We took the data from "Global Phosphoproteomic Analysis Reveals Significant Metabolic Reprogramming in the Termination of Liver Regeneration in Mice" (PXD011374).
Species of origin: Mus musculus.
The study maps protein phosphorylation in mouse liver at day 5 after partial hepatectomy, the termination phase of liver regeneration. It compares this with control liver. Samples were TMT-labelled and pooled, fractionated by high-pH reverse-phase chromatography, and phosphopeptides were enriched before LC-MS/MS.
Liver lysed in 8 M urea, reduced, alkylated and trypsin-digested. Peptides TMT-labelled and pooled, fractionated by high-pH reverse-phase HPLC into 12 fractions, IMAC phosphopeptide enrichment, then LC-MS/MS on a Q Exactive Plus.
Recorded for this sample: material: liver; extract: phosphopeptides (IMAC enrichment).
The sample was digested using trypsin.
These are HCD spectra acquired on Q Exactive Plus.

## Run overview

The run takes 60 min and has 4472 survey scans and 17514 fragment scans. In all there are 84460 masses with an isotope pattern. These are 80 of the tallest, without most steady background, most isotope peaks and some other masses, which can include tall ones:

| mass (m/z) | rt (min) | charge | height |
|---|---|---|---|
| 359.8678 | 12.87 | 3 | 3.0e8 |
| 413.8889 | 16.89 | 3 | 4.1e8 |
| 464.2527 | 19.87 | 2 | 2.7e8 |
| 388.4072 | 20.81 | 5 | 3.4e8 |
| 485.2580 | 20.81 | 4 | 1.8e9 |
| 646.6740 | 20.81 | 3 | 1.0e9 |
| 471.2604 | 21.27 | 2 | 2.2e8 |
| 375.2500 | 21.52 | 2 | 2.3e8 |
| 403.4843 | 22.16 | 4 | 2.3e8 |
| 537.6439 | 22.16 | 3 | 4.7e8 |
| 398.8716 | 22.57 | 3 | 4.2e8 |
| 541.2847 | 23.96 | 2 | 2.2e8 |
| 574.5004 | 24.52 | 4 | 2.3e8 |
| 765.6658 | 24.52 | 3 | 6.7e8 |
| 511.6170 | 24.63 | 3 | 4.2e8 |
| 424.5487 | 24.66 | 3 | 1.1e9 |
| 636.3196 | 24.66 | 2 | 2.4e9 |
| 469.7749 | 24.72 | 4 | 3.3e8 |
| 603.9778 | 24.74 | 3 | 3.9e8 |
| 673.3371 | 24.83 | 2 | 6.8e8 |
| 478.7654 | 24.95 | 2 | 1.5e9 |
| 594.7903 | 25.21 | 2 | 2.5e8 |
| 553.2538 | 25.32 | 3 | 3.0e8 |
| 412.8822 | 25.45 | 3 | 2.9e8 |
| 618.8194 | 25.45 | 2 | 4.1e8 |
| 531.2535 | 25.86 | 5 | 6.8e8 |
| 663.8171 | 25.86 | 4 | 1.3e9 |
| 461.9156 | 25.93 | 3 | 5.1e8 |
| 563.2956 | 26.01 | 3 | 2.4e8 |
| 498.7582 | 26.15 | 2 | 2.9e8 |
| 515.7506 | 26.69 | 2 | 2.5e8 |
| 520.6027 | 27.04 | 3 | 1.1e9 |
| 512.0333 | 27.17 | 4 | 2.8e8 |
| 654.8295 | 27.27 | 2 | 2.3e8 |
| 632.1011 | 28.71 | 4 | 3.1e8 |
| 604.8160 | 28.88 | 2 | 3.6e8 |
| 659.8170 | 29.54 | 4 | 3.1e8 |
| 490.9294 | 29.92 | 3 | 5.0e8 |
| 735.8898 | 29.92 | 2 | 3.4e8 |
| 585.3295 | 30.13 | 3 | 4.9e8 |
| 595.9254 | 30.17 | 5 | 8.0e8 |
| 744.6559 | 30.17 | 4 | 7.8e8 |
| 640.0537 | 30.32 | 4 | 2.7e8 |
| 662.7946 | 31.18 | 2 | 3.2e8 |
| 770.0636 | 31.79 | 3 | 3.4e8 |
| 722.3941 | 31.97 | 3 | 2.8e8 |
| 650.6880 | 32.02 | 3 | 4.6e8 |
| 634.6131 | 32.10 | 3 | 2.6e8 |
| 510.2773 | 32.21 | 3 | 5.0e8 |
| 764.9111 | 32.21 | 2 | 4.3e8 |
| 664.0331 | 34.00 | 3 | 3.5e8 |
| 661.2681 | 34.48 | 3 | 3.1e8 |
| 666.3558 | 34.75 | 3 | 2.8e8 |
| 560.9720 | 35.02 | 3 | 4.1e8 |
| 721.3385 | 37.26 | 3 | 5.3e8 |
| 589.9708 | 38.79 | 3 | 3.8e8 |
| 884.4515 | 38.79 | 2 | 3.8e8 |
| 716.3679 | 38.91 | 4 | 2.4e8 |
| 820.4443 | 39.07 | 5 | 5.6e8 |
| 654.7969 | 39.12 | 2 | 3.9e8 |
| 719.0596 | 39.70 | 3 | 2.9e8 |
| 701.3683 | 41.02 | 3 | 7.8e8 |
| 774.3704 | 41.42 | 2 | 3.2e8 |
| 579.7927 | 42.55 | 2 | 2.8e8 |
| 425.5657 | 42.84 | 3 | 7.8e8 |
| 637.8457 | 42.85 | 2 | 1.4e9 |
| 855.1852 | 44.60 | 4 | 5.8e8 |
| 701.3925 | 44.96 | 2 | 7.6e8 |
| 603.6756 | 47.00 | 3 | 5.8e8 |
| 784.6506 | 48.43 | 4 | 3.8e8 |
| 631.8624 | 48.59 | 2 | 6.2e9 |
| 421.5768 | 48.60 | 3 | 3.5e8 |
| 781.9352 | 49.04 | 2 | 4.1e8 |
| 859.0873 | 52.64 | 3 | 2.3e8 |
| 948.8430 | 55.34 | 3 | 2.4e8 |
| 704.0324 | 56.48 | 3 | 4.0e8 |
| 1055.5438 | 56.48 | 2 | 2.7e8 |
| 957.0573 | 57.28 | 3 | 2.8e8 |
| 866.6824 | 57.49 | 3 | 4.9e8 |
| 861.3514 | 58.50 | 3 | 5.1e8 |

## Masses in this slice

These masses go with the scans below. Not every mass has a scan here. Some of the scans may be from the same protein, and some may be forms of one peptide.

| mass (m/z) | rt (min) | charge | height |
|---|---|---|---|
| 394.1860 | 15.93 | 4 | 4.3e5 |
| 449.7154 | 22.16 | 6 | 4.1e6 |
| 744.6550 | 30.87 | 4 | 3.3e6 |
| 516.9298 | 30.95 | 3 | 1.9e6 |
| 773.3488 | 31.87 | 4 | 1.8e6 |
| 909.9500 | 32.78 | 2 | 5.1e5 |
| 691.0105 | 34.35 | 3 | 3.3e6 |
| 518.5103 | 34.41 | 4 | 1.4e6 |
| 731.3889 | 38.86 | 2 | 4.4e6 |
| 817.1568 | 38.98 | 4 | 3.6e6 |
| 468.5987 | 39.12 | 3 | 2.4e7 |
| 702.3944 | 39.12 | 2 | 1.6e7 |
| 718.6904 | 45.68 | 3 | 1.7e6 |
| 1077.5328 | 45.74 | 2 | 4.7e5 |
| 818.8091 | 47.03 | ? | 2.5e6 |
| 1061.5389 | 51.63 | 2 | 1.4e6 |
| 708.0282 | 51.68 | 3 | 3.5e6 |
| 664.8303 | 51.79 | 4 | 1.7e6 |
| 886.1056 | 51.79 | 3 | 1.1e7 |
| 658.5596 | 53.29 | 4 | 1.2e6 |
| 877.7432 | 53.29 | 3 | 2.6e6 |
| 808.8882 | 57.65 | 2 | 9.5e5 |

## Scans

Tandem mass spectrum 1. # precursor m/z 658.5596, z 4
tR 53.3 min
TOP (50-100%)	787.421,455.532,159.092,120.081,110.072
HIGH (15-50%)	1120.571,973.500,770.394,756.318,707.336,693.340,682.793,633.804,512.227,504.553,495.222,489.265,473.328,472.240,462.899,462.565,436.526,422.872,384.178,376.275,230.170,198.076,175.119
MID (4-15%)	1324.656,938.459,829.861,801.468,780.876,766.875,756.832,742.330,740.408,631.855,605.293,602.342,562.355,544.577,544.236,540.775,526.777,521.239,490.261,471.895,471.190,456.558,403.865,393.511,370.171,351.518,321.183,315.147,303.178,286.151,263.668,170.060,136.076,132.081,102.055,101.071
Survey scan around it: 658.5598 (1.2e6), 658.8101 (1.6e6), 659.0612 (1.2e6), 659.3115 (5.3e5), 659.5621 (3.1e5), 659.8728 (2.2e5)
Fragment ions: 175.119 is y(1) +R; 303.178 is y(2) +Q; 602.342 is y(4) +LW; 787.421 is y(6) +QG; 973.500 is y(7) +W; 1120.571 is y(8) +F; 1324.656 is y(10) +GF; 370.171 is b(4)^2; 393.511 is b(8)^3; 436.526 is b(9)^3 +E; 682.793 is b(10)^2 +G; 455.532 is b(10)^3; 504.553 is b(11)^3 +F; 829.861 is b(12)^2 +F; 286.151 is y(2)-NH3; 770.394 is y(6)-NH3; 263.668 is b(3)-H3PO4^2; 321.183 is b(4)-H3PO4^2; 472.240 is b(7)-H3PO4^2; 512.227 is b(7)-H2O^2; 540.775 is b(8)-H3PO4^2; 605.293 is b(9)-H3PO4^2; 633.804 is b(10)-H3PO4^2; 707.336 is b(11)-H3PO4^2; 780.876 is b(12)-H3PO4^2; 315.147 is internal WQ; 101.071 is imm Q; 102.055 is imm E; 110.072 is imm H; 120.081 is imm F; 159.092 is imm W; 230.170 is tag ion
Proposed peptide: (+229.16)-RAS(+79.97)DSNTHEGFFWQGLWQR (0.99)
From: F-box only protein 6 (Fbxo6, Q9QZN4)

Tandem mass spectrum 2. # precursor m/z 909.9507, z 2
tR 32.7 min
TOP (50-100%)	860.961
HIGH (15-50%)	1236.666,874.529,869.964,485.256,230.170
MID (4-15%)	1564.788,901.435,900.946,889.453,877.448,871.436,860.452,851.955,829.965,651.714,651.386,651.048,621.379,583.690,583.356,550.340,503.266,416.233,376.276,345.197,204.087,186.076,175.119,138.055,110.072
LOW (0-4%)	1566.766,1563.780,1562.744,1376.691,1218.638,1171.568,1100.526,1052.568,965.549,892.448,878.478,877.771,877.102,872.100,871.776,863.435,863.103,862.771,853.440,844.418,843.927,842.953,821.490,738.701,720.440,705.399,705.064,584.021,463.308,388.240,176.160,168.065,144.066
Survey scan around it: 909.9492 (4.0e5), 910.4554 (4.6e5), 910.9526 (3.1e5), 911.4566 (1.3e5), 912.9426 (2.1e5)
Fragment ions: 376.276 is y(1) +K(+229.16); 463.308 is y(2) +S; 550.340 is y(3) +S; 621.379 is y(4) +A; 720.440 is y(5) +V; 965.549 is y(8) +SSA; 1052.568 is y(9) +S; 1236.666 is y(11) +PS; 345.197 is b(1) +(+229.16)-D; 416.233 is b(2) +A; 1218.638 is y(11)-H2O; 485.256 is b(3)-H3PO4; 1171.568 is b(11)-H3PO4; 388.240 is a(2); 860.961 is prec-H3PO4^2; 900.946 is prec-H2O^2; 901.435 is prec-NH3^2; 230.170 is tag ion
Proposed peptide: (+229.16)-DAS(+79.97)PSSSSAVASSK(+229.16) (0.95)
From: Periphilin-1 (Pphln1, Q8K2H1)

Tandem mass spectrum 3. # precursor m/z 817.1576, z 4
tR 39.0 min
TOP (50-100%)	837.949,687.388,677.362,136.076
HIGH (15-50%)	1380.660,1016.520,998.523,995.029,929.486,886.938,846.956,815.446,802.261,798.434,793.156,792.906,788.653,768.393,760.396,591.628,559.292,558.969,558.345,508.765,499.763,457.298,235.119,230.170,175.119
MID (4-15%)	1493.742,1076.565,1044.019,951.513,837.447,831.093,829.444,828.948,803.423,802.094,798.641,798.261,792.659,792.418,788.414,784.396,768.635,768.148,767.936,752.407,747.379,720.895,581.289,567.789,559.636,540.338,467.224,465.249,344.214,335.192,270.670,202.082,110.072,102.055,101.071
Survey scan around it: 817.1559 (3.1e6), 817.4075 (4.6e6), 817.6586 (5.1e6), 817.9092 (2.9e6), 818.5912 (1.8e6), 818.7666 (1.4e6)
Fragment ions: 175.119 is y(1) +R; 467.224 is y(3) +YE; 677.362 is y(5) +PL; 886.938 is y(12)^2; 591.628 is y(12)^3; 1044.019 is y(15)^2 +SNI; 344.214 is b(1) +(+229.16)-N; 457.298 is b(2) +L; 558.345 is b(3) +T; 687.388 is b(4) +E; 815.446 is b(5) +Q; 929.486 is b(6) +N; 1016.520 is b(7) +S; 1380.660 is b(10) +YSN; 1493.742 is b(11) +I; 803.423 is b(17)^3; 760.396 is y(6)-H3PO4; 720.895 is y(10)-H3PO4^2; 837.949 is y(12)-H3PO4^2; 951.513 is y(14)-H3PO4^2; 995.029 is y(15)-H3PO4^2; 1076.565 is y(16)-H3PO4^2; 540.338 is b(3)-H2O; 792.659 is prec-H3PO4^4; 202.082 is internal NS; 235.119 is internal PH; 101.071 is imm Q; 102.055 is imm E; 110.072 is imm H; 136.076 is imm Y; 230.170 is tag ion; 792.906 is prec-H3PO4^4 13C; 793.156 is prec-H3PO4^4 13C2
Proposed peptide: (+229.16)-NLTEQNSYSNIPHEGK(+229.16)HT(+79.97)PLYER (0.99)
From: Constitutive coactivator of PPAR-gamma-like protein 1 (FAM120A, Q6A0A9)

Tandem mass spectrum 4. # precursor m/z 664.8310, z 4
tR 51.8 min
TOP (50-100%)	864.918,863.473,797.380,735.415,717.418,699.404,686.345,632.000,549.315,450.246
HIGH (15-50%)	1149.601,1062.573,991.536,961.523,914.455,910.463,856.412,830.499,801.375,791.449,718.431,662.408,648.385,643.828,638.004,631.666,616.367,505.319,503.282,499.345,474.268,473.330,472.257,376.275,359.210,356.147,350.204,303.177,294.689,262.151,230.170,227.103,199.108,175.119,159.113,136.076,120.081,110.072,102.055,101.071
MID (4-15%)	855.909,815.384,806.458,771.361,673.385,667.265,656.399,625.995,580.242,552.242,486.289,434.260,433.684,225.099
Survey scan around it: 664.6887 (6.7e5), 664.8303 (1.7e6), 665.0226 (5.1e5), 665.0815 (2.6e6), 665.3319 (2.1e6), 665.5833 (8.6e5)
Fragment ions: 175.119 is y(1) +R; 303.177 is y(2) +Q; 450.246 is y(3) +F; 549.315 is y(4) +V; 648.385 is y(5) +V; 735.415 is y(6) +S; 806.458 is y(7) +A; 863.473 is y(8) +G; 991.536 is y(9) +Q; 1062.573 is y(10) +A; 1149.601 is y(11) +S; 643.828 is y(12)^2 +H; 864.918 is y(16)^2; 434.260 is b(2) +(+229.16)-FG; 815.384 is b(5) +S(+79.97)LT; 359.210 is y(6)-H2O^2; 855.909 is y(16)-H2O^2; 856.412 is y(16)-NH3^2; 503.282 is b(3)-H3PO4; 616.367 is b(4)-H3PO4; 717.418 is b(5)-H3PO4; 797.380 is b(5)-H2O; 830.499 is b(6)-H3PO4; 910.463 is b(6)-H2O; 199.108 is internal PE-CO; 225.099 is internal SH; 227.103 is internal PE; 356.147 is internal PEE; 474.268 is internal VVFQ; 667.265 is internal PEESHS; 101.071 is imm Q; 102.055 is imm E; 110.072 is imm H; 120.081 is imm F; 230.170 is tag ion
Proposed peptide: (+229.16)-FGS(+79.97)LTLPEESHSAQGASVVFQR (0.99)
From: Regulator of microtubule dynamics protein 2 (Rmdn2, Q8BSE0)

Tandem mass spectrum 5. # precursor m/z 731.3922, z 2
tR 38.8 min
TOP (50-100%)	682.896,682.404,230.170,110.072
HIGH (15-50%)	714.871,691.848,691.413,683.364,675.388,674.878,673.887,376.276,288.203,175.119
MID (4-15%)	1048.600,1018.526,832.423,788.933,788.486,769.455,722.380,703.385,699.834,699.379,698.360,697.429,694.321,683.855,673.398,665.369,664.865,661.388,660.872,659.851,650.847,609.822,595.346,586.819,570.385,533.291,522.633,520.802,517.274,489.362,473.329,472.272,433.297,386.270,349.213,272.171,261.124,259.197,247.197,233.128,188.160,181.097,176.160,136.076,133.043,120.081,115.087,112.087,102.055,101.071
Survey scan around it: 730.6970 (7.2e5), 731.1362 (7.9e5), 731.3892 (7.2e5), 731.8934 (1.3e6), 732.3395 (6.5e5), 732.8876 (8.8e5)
Fragment ions: 175.119 is y(1) +R; 288.203 is y(2) +L; 386.270 is b(1) +(+229.16)-R; 595.346 is b(8)-H3PO4^2; 682.404 is prec-H3PO4^2; 722.380 is prec-H2O^2; 102.055 is imm E; 110.072 is imm H; 112.087 is imm R-NH3; 230.170 is tag ion
Proposed peptide: (+229.16)-RLS(+79.97)HELELR (0.90)
From: Spectrin beta chain (Sptbn2, Q68FG2)

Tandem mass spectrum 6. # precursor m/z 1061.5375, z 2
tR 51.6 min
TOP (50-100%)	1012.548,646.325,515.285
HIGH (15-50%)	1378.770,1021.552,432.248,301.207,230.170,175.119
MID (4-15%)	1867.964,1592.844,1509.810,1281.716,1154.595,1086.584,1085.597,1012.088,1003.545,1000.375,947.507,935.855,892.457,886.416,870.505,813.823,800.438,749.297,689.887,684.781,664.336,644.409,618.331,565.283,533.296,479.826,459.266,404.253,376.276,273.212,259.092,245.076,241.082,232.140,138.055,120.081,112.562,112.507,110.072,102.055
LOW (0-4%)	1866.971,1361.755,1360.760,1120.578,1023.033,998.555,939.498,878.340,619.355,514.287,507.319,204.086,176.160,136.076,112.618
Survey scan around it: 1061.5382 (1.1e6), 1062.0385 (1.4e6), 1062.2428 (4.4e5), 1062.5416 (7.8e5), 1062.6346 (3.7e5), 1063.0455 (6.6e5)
Fragment ions: 175.119 is y(1) +R; 644.409 is y(6); 870.505 is y(8) +PE; 998.555 is y(9) +Q; 1085.597 is y(10) +S; 1281.716 is y(12) +PV; 1378.770 is y(13) +P; 689.887 is y(13)^2; 1509.810 is y(14) +M; 301.207 is b(1) +(+229.16)-A; 432.248 is b(2) +M; 1360.760 is y(13)-H2O; 1592.844 is y(15)-H3PO4; 515.285 is b(3)-H3PO4; 646.325 is b(4)-H3PO4; 939.498 is b(7)-H3PO4; 1154.595 is b(9)-H3PO4; 273.212 is a(1); 404.253 is a(2); 1012.548 is prec-H3PO4^2; 102.055 is imm E; 230.170 is tag ion; 1361.755 is y(13)-H2O 13C
Proposed peptide: (+229.16)-AMT(+79.97)MPPVSQPEGSIVLR (0.99)
From: Spectrin beta chain (Sptbn2, Q68FG2)

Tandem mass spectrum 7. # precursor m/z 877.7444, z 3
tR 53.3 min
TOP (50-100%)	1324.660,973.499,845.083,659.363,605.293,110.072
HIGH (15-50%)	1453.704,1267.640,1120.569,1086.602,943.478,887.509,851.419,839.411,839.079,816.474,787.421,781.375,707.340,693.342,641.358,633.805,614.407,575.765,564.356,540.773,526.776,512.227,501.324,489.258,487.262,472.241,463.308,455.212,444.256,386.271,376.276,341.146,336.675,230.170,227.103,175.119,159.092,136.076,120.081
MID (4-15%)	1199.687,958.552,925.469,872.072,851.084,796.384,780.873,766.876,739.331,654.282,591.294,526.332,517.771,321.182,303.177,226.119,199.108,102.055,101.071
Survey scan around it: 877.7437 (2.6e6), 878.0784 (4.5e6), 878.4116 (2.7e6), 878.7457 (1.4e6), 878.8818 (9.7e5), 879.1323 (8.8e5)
Same neutral mass as scan 1, at another charge and at about the same time. The peaks in common include that scan's y(1), y(2), y(6), y(7), y(8) and y(10).
Fragment ions: 175.119 is y(1) +R; 303.177 is y(2) +Q; 489.258 is y(3) +W; 659.363 is y(5) +GL; 787.421 is y(6) +Q; 973.499 is y(7) +W; 1120.569 is y(8) +F; 1267.640 is y(9) +F; 1324.660 is y(10) +G; 1453.704 is y(11) +E; 386.271 is b(1) +(+229.16)-R; 739.331 is b(4) +AS(+79.97)D; 654.282 is b(9)^2; 526.332 is b(3)-H3PO4; 641.358 is b(4)-H3PO4; 321.182 is b(4)-H3PO4^2; 943.478 is b(7)-H3PO4; 472.241 is b(7)-H3PO4^2; 512.227 is b(7)-H2O^2; 540.773 is b(8)-H3PO4^2; 605.293 is b(9)-H3PO4^2; 633.805 is b(10)-H3PO4^2; 707.340 is b(11)-H3PO4^2; 780.873 is b(12)-H3PO4^2; 845.083 is prec-H3PO4^3; 872.072 is prec-NH3^3; 101.071 is imm Q; 102.055 is imm E; 110.072 is imm H; 120.081 is imm F; 159.092 is imm W; 230.170 is tag ion; 781.375 is b(12)-H3PO4^2 13C
Proposed peptide: (+229.16)-RAS(+79.97)DSNTHEGFFWQGLWQR (0.99)
From: F-box only protein 6 (Fbxo6, Q9QZN4)

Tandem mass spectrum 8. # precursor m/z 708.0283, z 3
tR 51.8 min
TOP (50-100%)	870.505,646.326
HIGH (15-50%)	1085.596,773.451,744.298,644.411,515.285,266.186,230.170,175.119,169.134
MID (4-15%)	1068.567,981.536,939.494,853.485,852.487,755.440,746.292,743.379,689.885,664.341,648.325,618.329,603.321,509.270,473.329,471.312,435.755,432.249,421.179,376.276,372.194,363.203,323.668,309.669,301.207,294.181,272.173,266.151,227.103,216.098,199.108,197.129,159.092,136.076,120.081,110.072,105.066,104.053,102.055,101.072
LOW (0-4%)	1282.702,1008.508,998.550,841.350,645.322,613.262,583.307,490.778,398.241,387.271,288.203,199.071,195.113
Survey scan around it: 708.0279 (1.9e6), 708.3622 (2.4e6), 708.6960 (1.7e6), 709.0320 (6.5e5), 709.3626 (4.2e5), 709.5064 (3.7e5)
The same neutral mass as scan 6, in a different charge state and at about the same time. The peaks in common include scan 6's b(1), b(2), y(1), y(6), y(8), y(10) and y(13)^2.
Fragment ions: 175.119 is y(1) +R; 288.203 is y(2) +L; 387.271 is y(3) +V; 644.411 is y(6) +GSI; 773.451 is y(7) +E; 870.505 is y(8) +P; 435.755 is y(8)^2; 1085.596 is y(10) +SQ; 689.885 is y(13)^2 +PPV; 301.207 is b(1) +(+229.16)-A; 432.249 is b(2) +M; 613.262 is b(3) +T(+79.97); 744.298 is b(4) +M; 841.350 is b(5) +P; 755.440 is y(7)-H2O; 852.487 is y(8)-H2O; 853.485 is y(8)-NH3; 981.536 is y(9)-NH3; 490.778 is y(9)-H2O^2; 1068.567 is y(10)-NH3; 515.285 is b(3)-H3PO4; 646.326 is b(4)-H3PO4; 743.379 is b(5)-H3PO4; 939.494 is b(7)-H3PO4; 169.134 is internal PV-CO; 195.113 is internal PP; 197.129 is internal PV; 199.108 is internal PE-CO; 216.098 is internal SQ; 227.103 is internal PE; 294.181 is internal PPV; 509.270 is internal PPVSQ; 583.307 is internal PEGSIV; 101.072 is imm Q; 102.055 is imm E; 104.053 is imm M; 230.170 is tag ion
Proposed peptide: (+229.16)-AMT(+79.97)MPPVSQPEGSIVLR (0.99)
From: Spectrin beta chain (Sptbn2, Q68FG2)

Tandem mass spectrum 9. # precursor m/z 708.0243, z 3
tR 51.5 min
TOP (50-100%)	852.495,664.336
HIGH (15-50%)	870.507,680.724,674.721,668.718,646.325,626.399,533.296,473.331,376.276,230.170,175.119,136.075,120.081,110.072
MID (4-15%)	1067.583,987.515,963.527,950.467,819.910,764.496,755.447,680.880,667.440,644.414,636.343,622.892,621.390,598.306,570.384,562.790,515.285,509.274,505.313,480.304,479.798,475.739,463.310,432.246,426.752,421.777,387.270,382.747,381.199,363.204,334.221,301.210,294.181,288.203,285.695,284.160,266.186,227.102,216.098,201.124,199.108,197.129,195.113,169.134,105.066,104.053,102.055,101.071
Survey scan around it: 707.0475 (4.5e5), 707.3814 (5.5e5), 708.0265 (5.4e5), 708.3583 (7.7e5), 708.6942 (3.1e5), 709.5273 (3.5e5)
Same neutral mass as scan 6, at another charge and at about the same time. A modification may sit on another residue here, which would move the fragments between the two sites. Shared peaks include that scan's b(1), b(2) and y(1).
Fragment ions: 175.119 is y(1) +R; 288.203 is y(2) +L; 387.270 is y(3) +V; 950.467 is y(8); 475.739 is y(8)^2; 301.210 is b(1) +(+229.16)-A; 432.246 is b(2) +M; 533.296 is b(3) +T; 664.336 is b(4) +M; 626.399 is y(6)-H3PO4; 755.447 is y(7)-H3PO4; 852.495 is y(8)-H3PO4; 426.752 is y(8)-H3PO4^2; 1067.583 is y(10)-H3PO4; 680.880 is y(13)-H3PO4^2; 515.285 is b(3)-H2O; 646.325 is b(4)-H2O; 636.343 is a(4); 169.134 is internal PV-CO; 195.113 is internal PP; 197.129 is internal PV; 199.108 is internal PE-CO; 216.098 is internal SQ; 227.102 is internal PE; 284.160 is internal PVS; 294.181 is internal PPV; 509.274 is internal PPVSQ; 101.071 is imm Q; 102.055 is imm E; 104.053 is imm M; 230.170 is tag ion
Proposed peptide: (+229.16)-AMTMPPVSQPEGS(+79.97)IVLR (0.98)
From: Spectrin beta chain (Sptbn2, Q68FG2)

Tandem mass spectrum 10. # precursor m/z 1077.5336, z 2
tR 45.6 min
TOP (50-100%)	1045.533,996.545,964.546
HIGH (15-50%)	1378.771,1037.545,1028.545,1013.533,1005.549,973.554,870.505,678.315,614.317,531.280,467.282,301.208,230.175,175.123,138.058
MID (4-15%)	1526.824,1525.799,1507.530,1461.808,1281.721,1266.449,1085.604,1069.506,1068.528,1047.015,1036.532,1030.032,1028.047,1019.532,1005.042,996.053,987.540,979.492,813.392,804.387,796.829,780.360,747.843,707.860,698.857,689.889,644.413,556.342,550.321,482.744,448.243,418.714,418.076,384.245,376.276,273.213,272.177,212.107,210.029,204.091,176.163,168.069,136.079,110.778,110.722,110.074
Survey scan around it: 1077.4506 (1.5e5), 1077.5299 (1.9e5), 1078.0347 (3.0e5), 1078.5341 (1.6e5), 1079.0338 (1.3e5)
Compared with scan 8, this peptide measures about 31.99 Da heavier. The peaks in common include scan 8's b(1), y(6), y(8), y(10) and y(13)^2.
Fragment ions: 644.413 is y(6); 870.505 is y(8) +PE; 1085.604 is y(10) +SQ; 1281.721 is y(12) +PV; 1378.771 is y(13) +P; 689.889 is y(13)^2; 1525.799 is y(14) +M(+15.99); 301.208 is b(1) +(+229.16)-A; 448.243 is b(2) +M(+15.99); 1461.808 is y(14)-CH4SO; 384.245 is b(2)-CH4SO; 531.280 is b(3)-H3PO4; 678.315 is b(4)-H3PO4; 273.213 is a(1); 1028.545 is prec-H3PO4^2; 1045.533 is prec-CH4SO^2; 1068.528 is prec-H2O^2
Proposed peptide: (+229.16)-AM(+15.99)T(+79.97)M(+15.99)PPVSQPEGSIVLR (0.99)
From: Spectrin beta chain (Sptbn2, Q68FG2)

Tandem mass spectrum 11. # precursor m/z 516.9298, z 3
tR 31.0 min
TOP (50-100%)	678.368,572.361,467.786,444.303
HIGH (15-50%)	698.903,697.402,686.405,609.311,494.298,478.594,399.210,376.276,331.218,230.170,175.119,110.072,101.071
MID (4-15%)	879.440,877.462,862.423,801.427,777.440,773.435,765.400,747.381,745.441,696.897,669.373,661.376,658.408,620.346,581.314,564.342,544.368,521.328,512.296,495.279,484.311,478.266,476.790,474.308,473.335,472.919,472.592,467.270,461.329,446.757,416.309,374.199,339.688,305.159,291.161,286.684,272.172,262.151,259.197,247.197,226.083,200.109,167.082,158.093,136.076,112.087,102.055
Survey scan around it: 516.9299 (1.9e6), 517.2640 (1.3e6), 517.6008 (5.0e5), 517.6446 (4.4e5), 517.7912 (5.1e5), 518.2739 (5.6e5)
Fragment ions: 175.119 is y(1) +R; 262.151 is y(2) +S; 399.210 is y(3) +H; 200.109 is y(3)^2; 512.296 is y(4) +L; 331.218 is b(1) +(+229.16)-T; 444.303 is b(2) +L; 572.361 is b(3) +Q; 686.405 is b(4) +N; 773.435 is b(5) +S; 158.093 is y(1)-NH3; 581.314 is y(5)-H3PO4; 291.161 is y(5)-H3PO4^2; 678.368 is y(6)-H3PO4; 339.688 is y(6)-H3PO4^2; 765.400 is y(7)-H3PO4; 879.440 is y(8)-H3PO4; 669.373 is b(4)-NH3; 416.309 is a(2); 544.368 is a(3); 658.408 is a(4); 745.441 is a(5); 101.071 is imm Q; 110.072 is imm H; 112.087 is imm R-NH3; 230.170 is tag ion
Proposed peptide: (+229.16)-TLQNSPS(+79.97)LHSR (0.99)
From: Peroxisomal membrane protein PEX16 (Pex16, Q91XC9)

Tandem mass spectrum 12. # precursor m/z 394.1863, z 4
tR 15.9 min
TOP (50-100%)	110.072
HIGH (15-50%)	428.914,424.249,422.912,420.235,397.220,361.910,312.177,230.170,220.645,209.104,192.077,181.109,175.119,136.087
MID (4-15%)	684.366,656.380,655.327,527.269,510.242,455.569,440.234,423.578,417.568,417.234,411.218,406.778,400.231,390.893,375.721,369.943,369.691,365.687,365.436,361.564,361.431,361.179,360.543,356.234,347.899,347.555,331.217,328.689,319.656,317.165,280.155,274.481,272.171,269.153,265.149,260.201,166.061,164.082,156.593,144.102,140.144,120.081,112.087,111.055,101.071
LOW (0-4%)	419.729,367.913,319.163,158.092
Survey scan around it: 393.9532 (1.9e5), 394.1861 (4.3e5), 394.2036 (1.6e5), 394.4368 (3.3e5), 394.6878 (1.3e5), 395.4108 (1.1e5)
Fragment ions: 175.119 is y(1) +R; 312.177 is y(2) +H; 156.593 is y(2)^2; 440.234 is y(3) +Q; 527.269 is y(4) +S; 655.327 is y(5) +Q; 331.217 is b(1) +(+229.16)-T; 158.092 is y(1)-NH3; 510.242 is y(4)-NH3; 319.163 is y(5)-H2O^2; 319.656 is y(5)-NH3^2; 269.153 is b(3)-H3PO4^2; 684.366 is b(4)-H3PO4; 411.218 is b(5)-H3PO4^2; 369.691 is prec-H3PO4^4; 101.071 is imm Q; 110.072 is imm H; 112.087 is imm R-NH3; 120.081 is imm F; 230.170 is tag ion; 369.943 is prec-H3PO4^4 13C
Proposed peptide: (+229.16)-THS(+79.97)FHQSQHR (0.95) / (+229.16)-T(+79.97)HSFHQSQHR (0.05)
Positional isomers that this scan does not fully resolve.
From: Periphilin-1 (Pphln1, Q8K2H1)

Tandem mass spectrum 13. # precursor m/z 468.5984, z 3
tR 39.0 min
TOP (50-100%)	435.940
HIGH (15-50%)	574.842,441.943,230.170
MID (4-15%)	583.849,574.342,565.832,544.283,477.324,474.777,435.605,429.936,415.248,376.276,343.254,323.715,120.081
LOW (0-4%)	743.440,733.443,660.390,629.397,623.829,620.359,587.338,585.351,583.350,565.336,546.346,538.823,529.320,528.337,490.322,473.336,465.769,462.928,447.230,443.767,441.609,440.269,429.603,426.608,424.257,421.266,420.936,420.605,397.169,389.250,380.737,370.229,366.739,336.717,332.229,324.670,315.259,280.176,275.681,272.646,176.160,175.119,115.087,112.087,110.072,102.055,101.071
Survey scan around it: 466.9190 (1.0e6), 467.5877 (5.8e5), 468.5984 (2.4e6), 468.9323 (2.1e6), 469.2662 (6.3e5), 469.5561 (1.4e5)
Fragment ions: 376.276 is y(1) +K(+229.16); 477.324 is y(2) +T; 343.254 is b(1) +(+229.16)-I; 490.322 is b(2) +F; 323.715 is b(3)^2 +R; 380.737 is b(4)^2 +N; 546.346 is y(3)-H3PO4; 660.390 is y(4)-H3PO4; 629.397 is b(3)-NH3; 743.440 is b(4)-NH3; 415.248 is b(5)-H3PO4^2; 465.769 is b(6)-H3PO4^2; 315.259 is a(1); 435.940 is prec-H3PO4^3; 462.928 is prec-NH3^3; 112.087 is imm R-NH3; 120.081 is imm F; 230.170 is tag ion
Proposed peptide: (+229.16)-IFRNS(+79.97)TK(+229.16) (0.99)
From: Phosphatidylcholine translocator ABCB4 (Abcb4, P21440)

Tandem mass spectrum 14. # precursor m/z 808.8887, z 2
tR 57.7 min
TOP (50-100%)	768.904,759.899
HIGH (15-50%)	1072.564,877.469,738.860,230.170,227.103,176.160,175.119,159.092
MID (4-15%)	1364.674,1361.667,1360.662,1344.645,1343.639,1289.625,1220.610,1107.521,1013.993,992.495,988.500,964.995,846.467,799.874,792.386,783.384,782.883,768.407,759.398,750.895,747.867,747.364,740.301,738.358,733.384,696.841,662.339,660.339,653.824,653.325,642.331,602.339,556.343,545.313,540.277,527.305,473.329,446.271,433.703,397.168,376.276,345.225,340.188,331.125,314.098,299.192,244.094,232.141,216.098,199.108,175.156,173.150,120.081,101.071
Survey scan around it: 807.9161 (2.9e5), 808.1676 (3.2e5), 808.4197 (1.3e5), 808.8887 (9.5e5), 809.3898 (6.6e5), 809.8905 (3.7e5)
Fragment ions: 175.119 is y(1) +R; 232.141 is y(2) +G; 345.225 is y(3) +L; 602.339 is y(5) +AW; 877.469 is y(7) +FQ; 992.495 is y(8) +D; 1107.521 is y(9) +D; 1220.610 is y(10) +L; 397.168 is b(1) +(+229.16)-S(+79.97); 740.301 is b(4) +LDD; 527.305 is b(3)-H3PO4; 642.331 is b(4)-H3PO4; 988.500 is b(7)-H3PO4; 759.899 is prec-H3PO4^2; 101.071 is imm Q; 120.081 is imm F; 159.092 is imm W; 230.170 is tag ion
Proposed peptide: (+229.16)-S(+79.97)LDDFQAWLGR (0.99)
From: Spectrin beta chain (Sptbn2, Q68FG2)

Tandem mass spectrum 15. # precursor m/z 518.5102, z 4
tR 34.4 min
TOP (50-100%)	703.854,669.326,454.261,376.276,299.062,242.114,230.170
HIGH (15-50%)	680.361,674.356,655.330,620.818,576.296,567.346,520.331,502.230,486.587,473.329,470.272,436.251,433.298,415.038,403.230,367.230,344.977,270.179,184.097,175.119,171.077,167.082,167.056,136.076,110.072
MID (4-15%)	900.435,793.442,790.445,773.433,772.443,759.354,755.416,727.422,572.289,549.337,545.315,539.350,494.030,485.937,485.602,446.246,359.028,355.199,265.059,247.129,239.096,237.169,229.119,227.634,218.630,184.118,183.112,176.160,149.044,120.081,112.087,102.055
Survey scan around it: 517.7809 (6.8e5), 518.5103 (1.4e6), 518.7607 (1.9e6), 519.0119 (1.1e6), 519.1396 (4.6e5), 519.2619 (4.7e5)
Fragment ions: 175.119 is y(1) +R; 403.230 is y(3) +VE; 900.435 is y(8); 572.289 is y(10)^2 +SR; 620.818 is y(11)^2 +P; 502.230 is y(13)^3 +PS(+79.97); 367.230 is b(1) +(+229.16)-H; 184.118 is b(1)^2; 454.261 is b(2) +S; 227.634 is b(2)^2; 567.346 is b(3) +L; 655.330 is y(12)-H3PO4^2; 436.251 is b(2)-H2O; 218.630 is b(2)-H2O^2; 549.337 is b(3)-H2O; 703.854 is b(11)-H2O^2; 539.350 is a(3); 102.055 is imm E; 110.072 is imm H; 112.087 is imm R-NH3; 230.170 is tag ion
Proposed peptide: (+229.16)-HSLPS(+79.97)PSRPGVEDVER (0.98)
From: Centromere protein T (Cenpt, Q3TJM4)

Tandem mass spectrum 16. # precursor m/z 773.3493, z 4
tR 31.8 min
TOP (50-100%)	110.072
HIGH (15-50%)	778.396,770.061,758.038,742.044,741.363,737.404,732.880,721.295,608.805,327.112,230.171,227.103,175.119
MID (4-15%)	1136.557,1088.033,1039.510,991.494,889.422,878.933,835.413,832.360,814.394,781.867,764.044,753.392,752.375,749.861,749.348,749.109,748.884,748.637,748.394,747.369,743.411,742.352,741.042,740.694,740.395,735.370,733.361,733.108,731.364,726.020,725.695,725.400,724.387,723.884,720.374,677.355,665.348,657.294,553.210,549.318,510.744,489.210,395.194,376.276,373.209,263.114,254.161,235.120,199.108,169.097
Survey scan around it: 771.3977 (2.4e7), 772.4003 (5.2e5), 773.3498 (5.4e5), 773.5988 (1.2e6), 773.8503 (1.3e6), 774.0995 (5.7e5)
Fragment ions: 175.119 is y(1) +R; 814.394 is y(24)^3; 327.112 is b(2) +(+42.01)-M(+15.99)H; 553.210 is b(4) +PE; 721.295 is b(6) +PA; 832.360 is b(15)^2; 733.361 is y(7)-NH3; 510.744 is y(11)-H3PO4^2; 608.805 is y(13)-H3PO4^2; 665.348 is y(14)-H3PO4^2; 778.396 is y(16)-H3PO4^2; 835.413 is y(17)-H3PO4^2; 878.933 is y(18)-H3PO4^2; 1039.510 is y(21)-H3PO4^2; 1088.033 is y(22)-H3PO4^2; 1136.557 is y(23)-H3PO4^2; 263.114 is b(2)-CH4SO; 489.210 is b(4)-CH4SO; 395.194 is internal PEPA; 110.072 is imm H
Proposed peptide: (+42.01)-M(+15.99)HPEPAPPPSHSNPELPVS(+79.97)GGSSTSGSRR (0.40) / (+42.01)-M(+15.99)HPEPAPPPSHSNPELPVSGGS(+79.97)STSGSRR (0.20) / (+42.01)-M(+15.99)HPEPAPPPSHSNPELPVSGGSSTSGS(+79.97)RR (0.10) / (+42.01)-M(+15.99)HPEPAPPPSHSNPELPVSGGSSTS(+79.97)GSRR (0.10)
Positional isomers that this scan does not fully resolve.
From: Calcium release-activated calcium channel protein 1 (Orai1, Q8BWG9), if the peptide is right

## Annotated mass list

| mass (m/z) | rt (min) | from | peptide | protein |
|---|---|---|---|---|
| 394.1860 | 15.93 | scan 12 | (+229.16)-THS(+79.97)FHQSQHR (site uncertain) | Pphln1 |
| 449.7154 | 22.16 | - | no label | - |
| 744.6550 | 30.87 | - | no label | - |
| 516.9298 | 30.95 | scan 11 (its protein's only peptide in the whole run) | (+229.16)-TLQNSPS(+79.97)LHSR | Pex16 (rests on one peptide) |
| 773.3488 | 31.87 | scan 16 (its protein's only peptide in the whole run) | (+42.01)-M(+15.99)HPEPAPPPSHSNPELPVS(+79.97)GGSSTSGSRR (only a guess) | Orai1, if the peptide is right (rests on one peptide) |
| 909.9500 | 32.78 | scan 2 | (+229.16)-DAS(+79.97)PSSSSAVASSK(+229.16) | Pphln1 |
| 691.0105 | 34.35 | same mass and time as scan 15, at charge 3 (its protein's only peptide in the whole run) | (+229.16)-HSLPS(+79.97)PSRPGVEDVER | Cenpt (rests on one peptide) |
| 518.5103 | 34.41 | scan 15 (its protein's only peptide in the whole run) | (+229.16)-HSLPS(+79.97)PSRPGVEDVER | Cenpt (rests on one peptide) |
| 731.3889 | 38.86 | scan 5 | (+229.16)-RLS(+79.97)HELELR | Sptbn2 |
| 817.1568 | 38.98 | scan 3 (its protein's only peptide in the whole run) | (+229.16)-NLTEQNSYSNIPHEGK(+229.16)HT(+79.97)PLYER | FAM120A (rests on one peptide) |
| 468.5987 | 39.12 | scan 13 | (+229.16)-IFRNS(+79.97)TK(+229.16) | Abcb4 |
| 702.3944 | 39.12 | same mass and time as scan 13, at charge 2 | (+229.16)-IFRNS(+79.97)TK(+229.16) | Abcb4 |
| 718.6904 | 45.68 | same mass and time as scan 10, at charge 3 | (+229.16)-AM(+15.99)T(+79.97)M(+15.99)PPVSQPEGSIVLR | Sptbn2 |
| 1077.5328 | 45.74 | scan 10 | (+229.16)-AM(+15.99)T(+79.97)M(+15.99)PPVSQPEGSIVLR | Sptbn2 |
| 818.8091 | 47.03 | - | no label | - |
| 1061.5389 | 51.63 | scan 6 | (+229.16)-AMT(+79.97)MPPVSQPEGSIVLR | Sptbn2 |
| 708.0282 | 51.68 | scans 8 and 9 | (+229.16)-AMT(+79.97)MPPVSQPEGSIVLR | Sptbn2 |
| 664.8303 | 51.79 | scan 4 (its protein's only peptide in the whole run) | (+229.16)-FGS(+79.97)LTLPEESHSAQGASVVFQR | Rmdn2 (rests on one peptide) |
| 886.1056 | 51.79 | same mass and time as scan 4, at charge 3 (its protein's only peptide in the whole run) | (+229.16)-FGS(+79.97)LTLPEESHSAQGASVVFQR | Rmdn2 (rests on one peptide) |
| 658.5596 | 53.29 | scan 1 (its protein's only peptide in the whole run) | (+229.16)-RAS(+79.97)DSNTHEGFFWQGLWQR | Fbxo6 (rests on one peptide) |
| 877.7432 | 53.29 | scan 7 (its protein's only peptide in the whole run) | (+229.16)-RAS(+79.97)DSNTHEGFFWQGLWQR | Fbxo6 (rests on one peptide) |
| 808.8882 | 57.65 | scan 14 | (+229.16)-S(+79.97)LDDFQAWLGR | Sptbn2 |

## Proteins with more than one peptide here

- Scans 2 and 12: 2 peptides of Periphilin-1 (Pphln1, Q8K2H1). These scans cover residues 175-184 and 217-230 of its 381 residues.
- Scans 5, 6, 8, 9, 10 and 14: 3 peptides of Spectrin beta chain (Sptbn2, Q68FG2). These scans cover residues 1073-1083, 1572-1580 and 2352-2368 of its 2388 residues.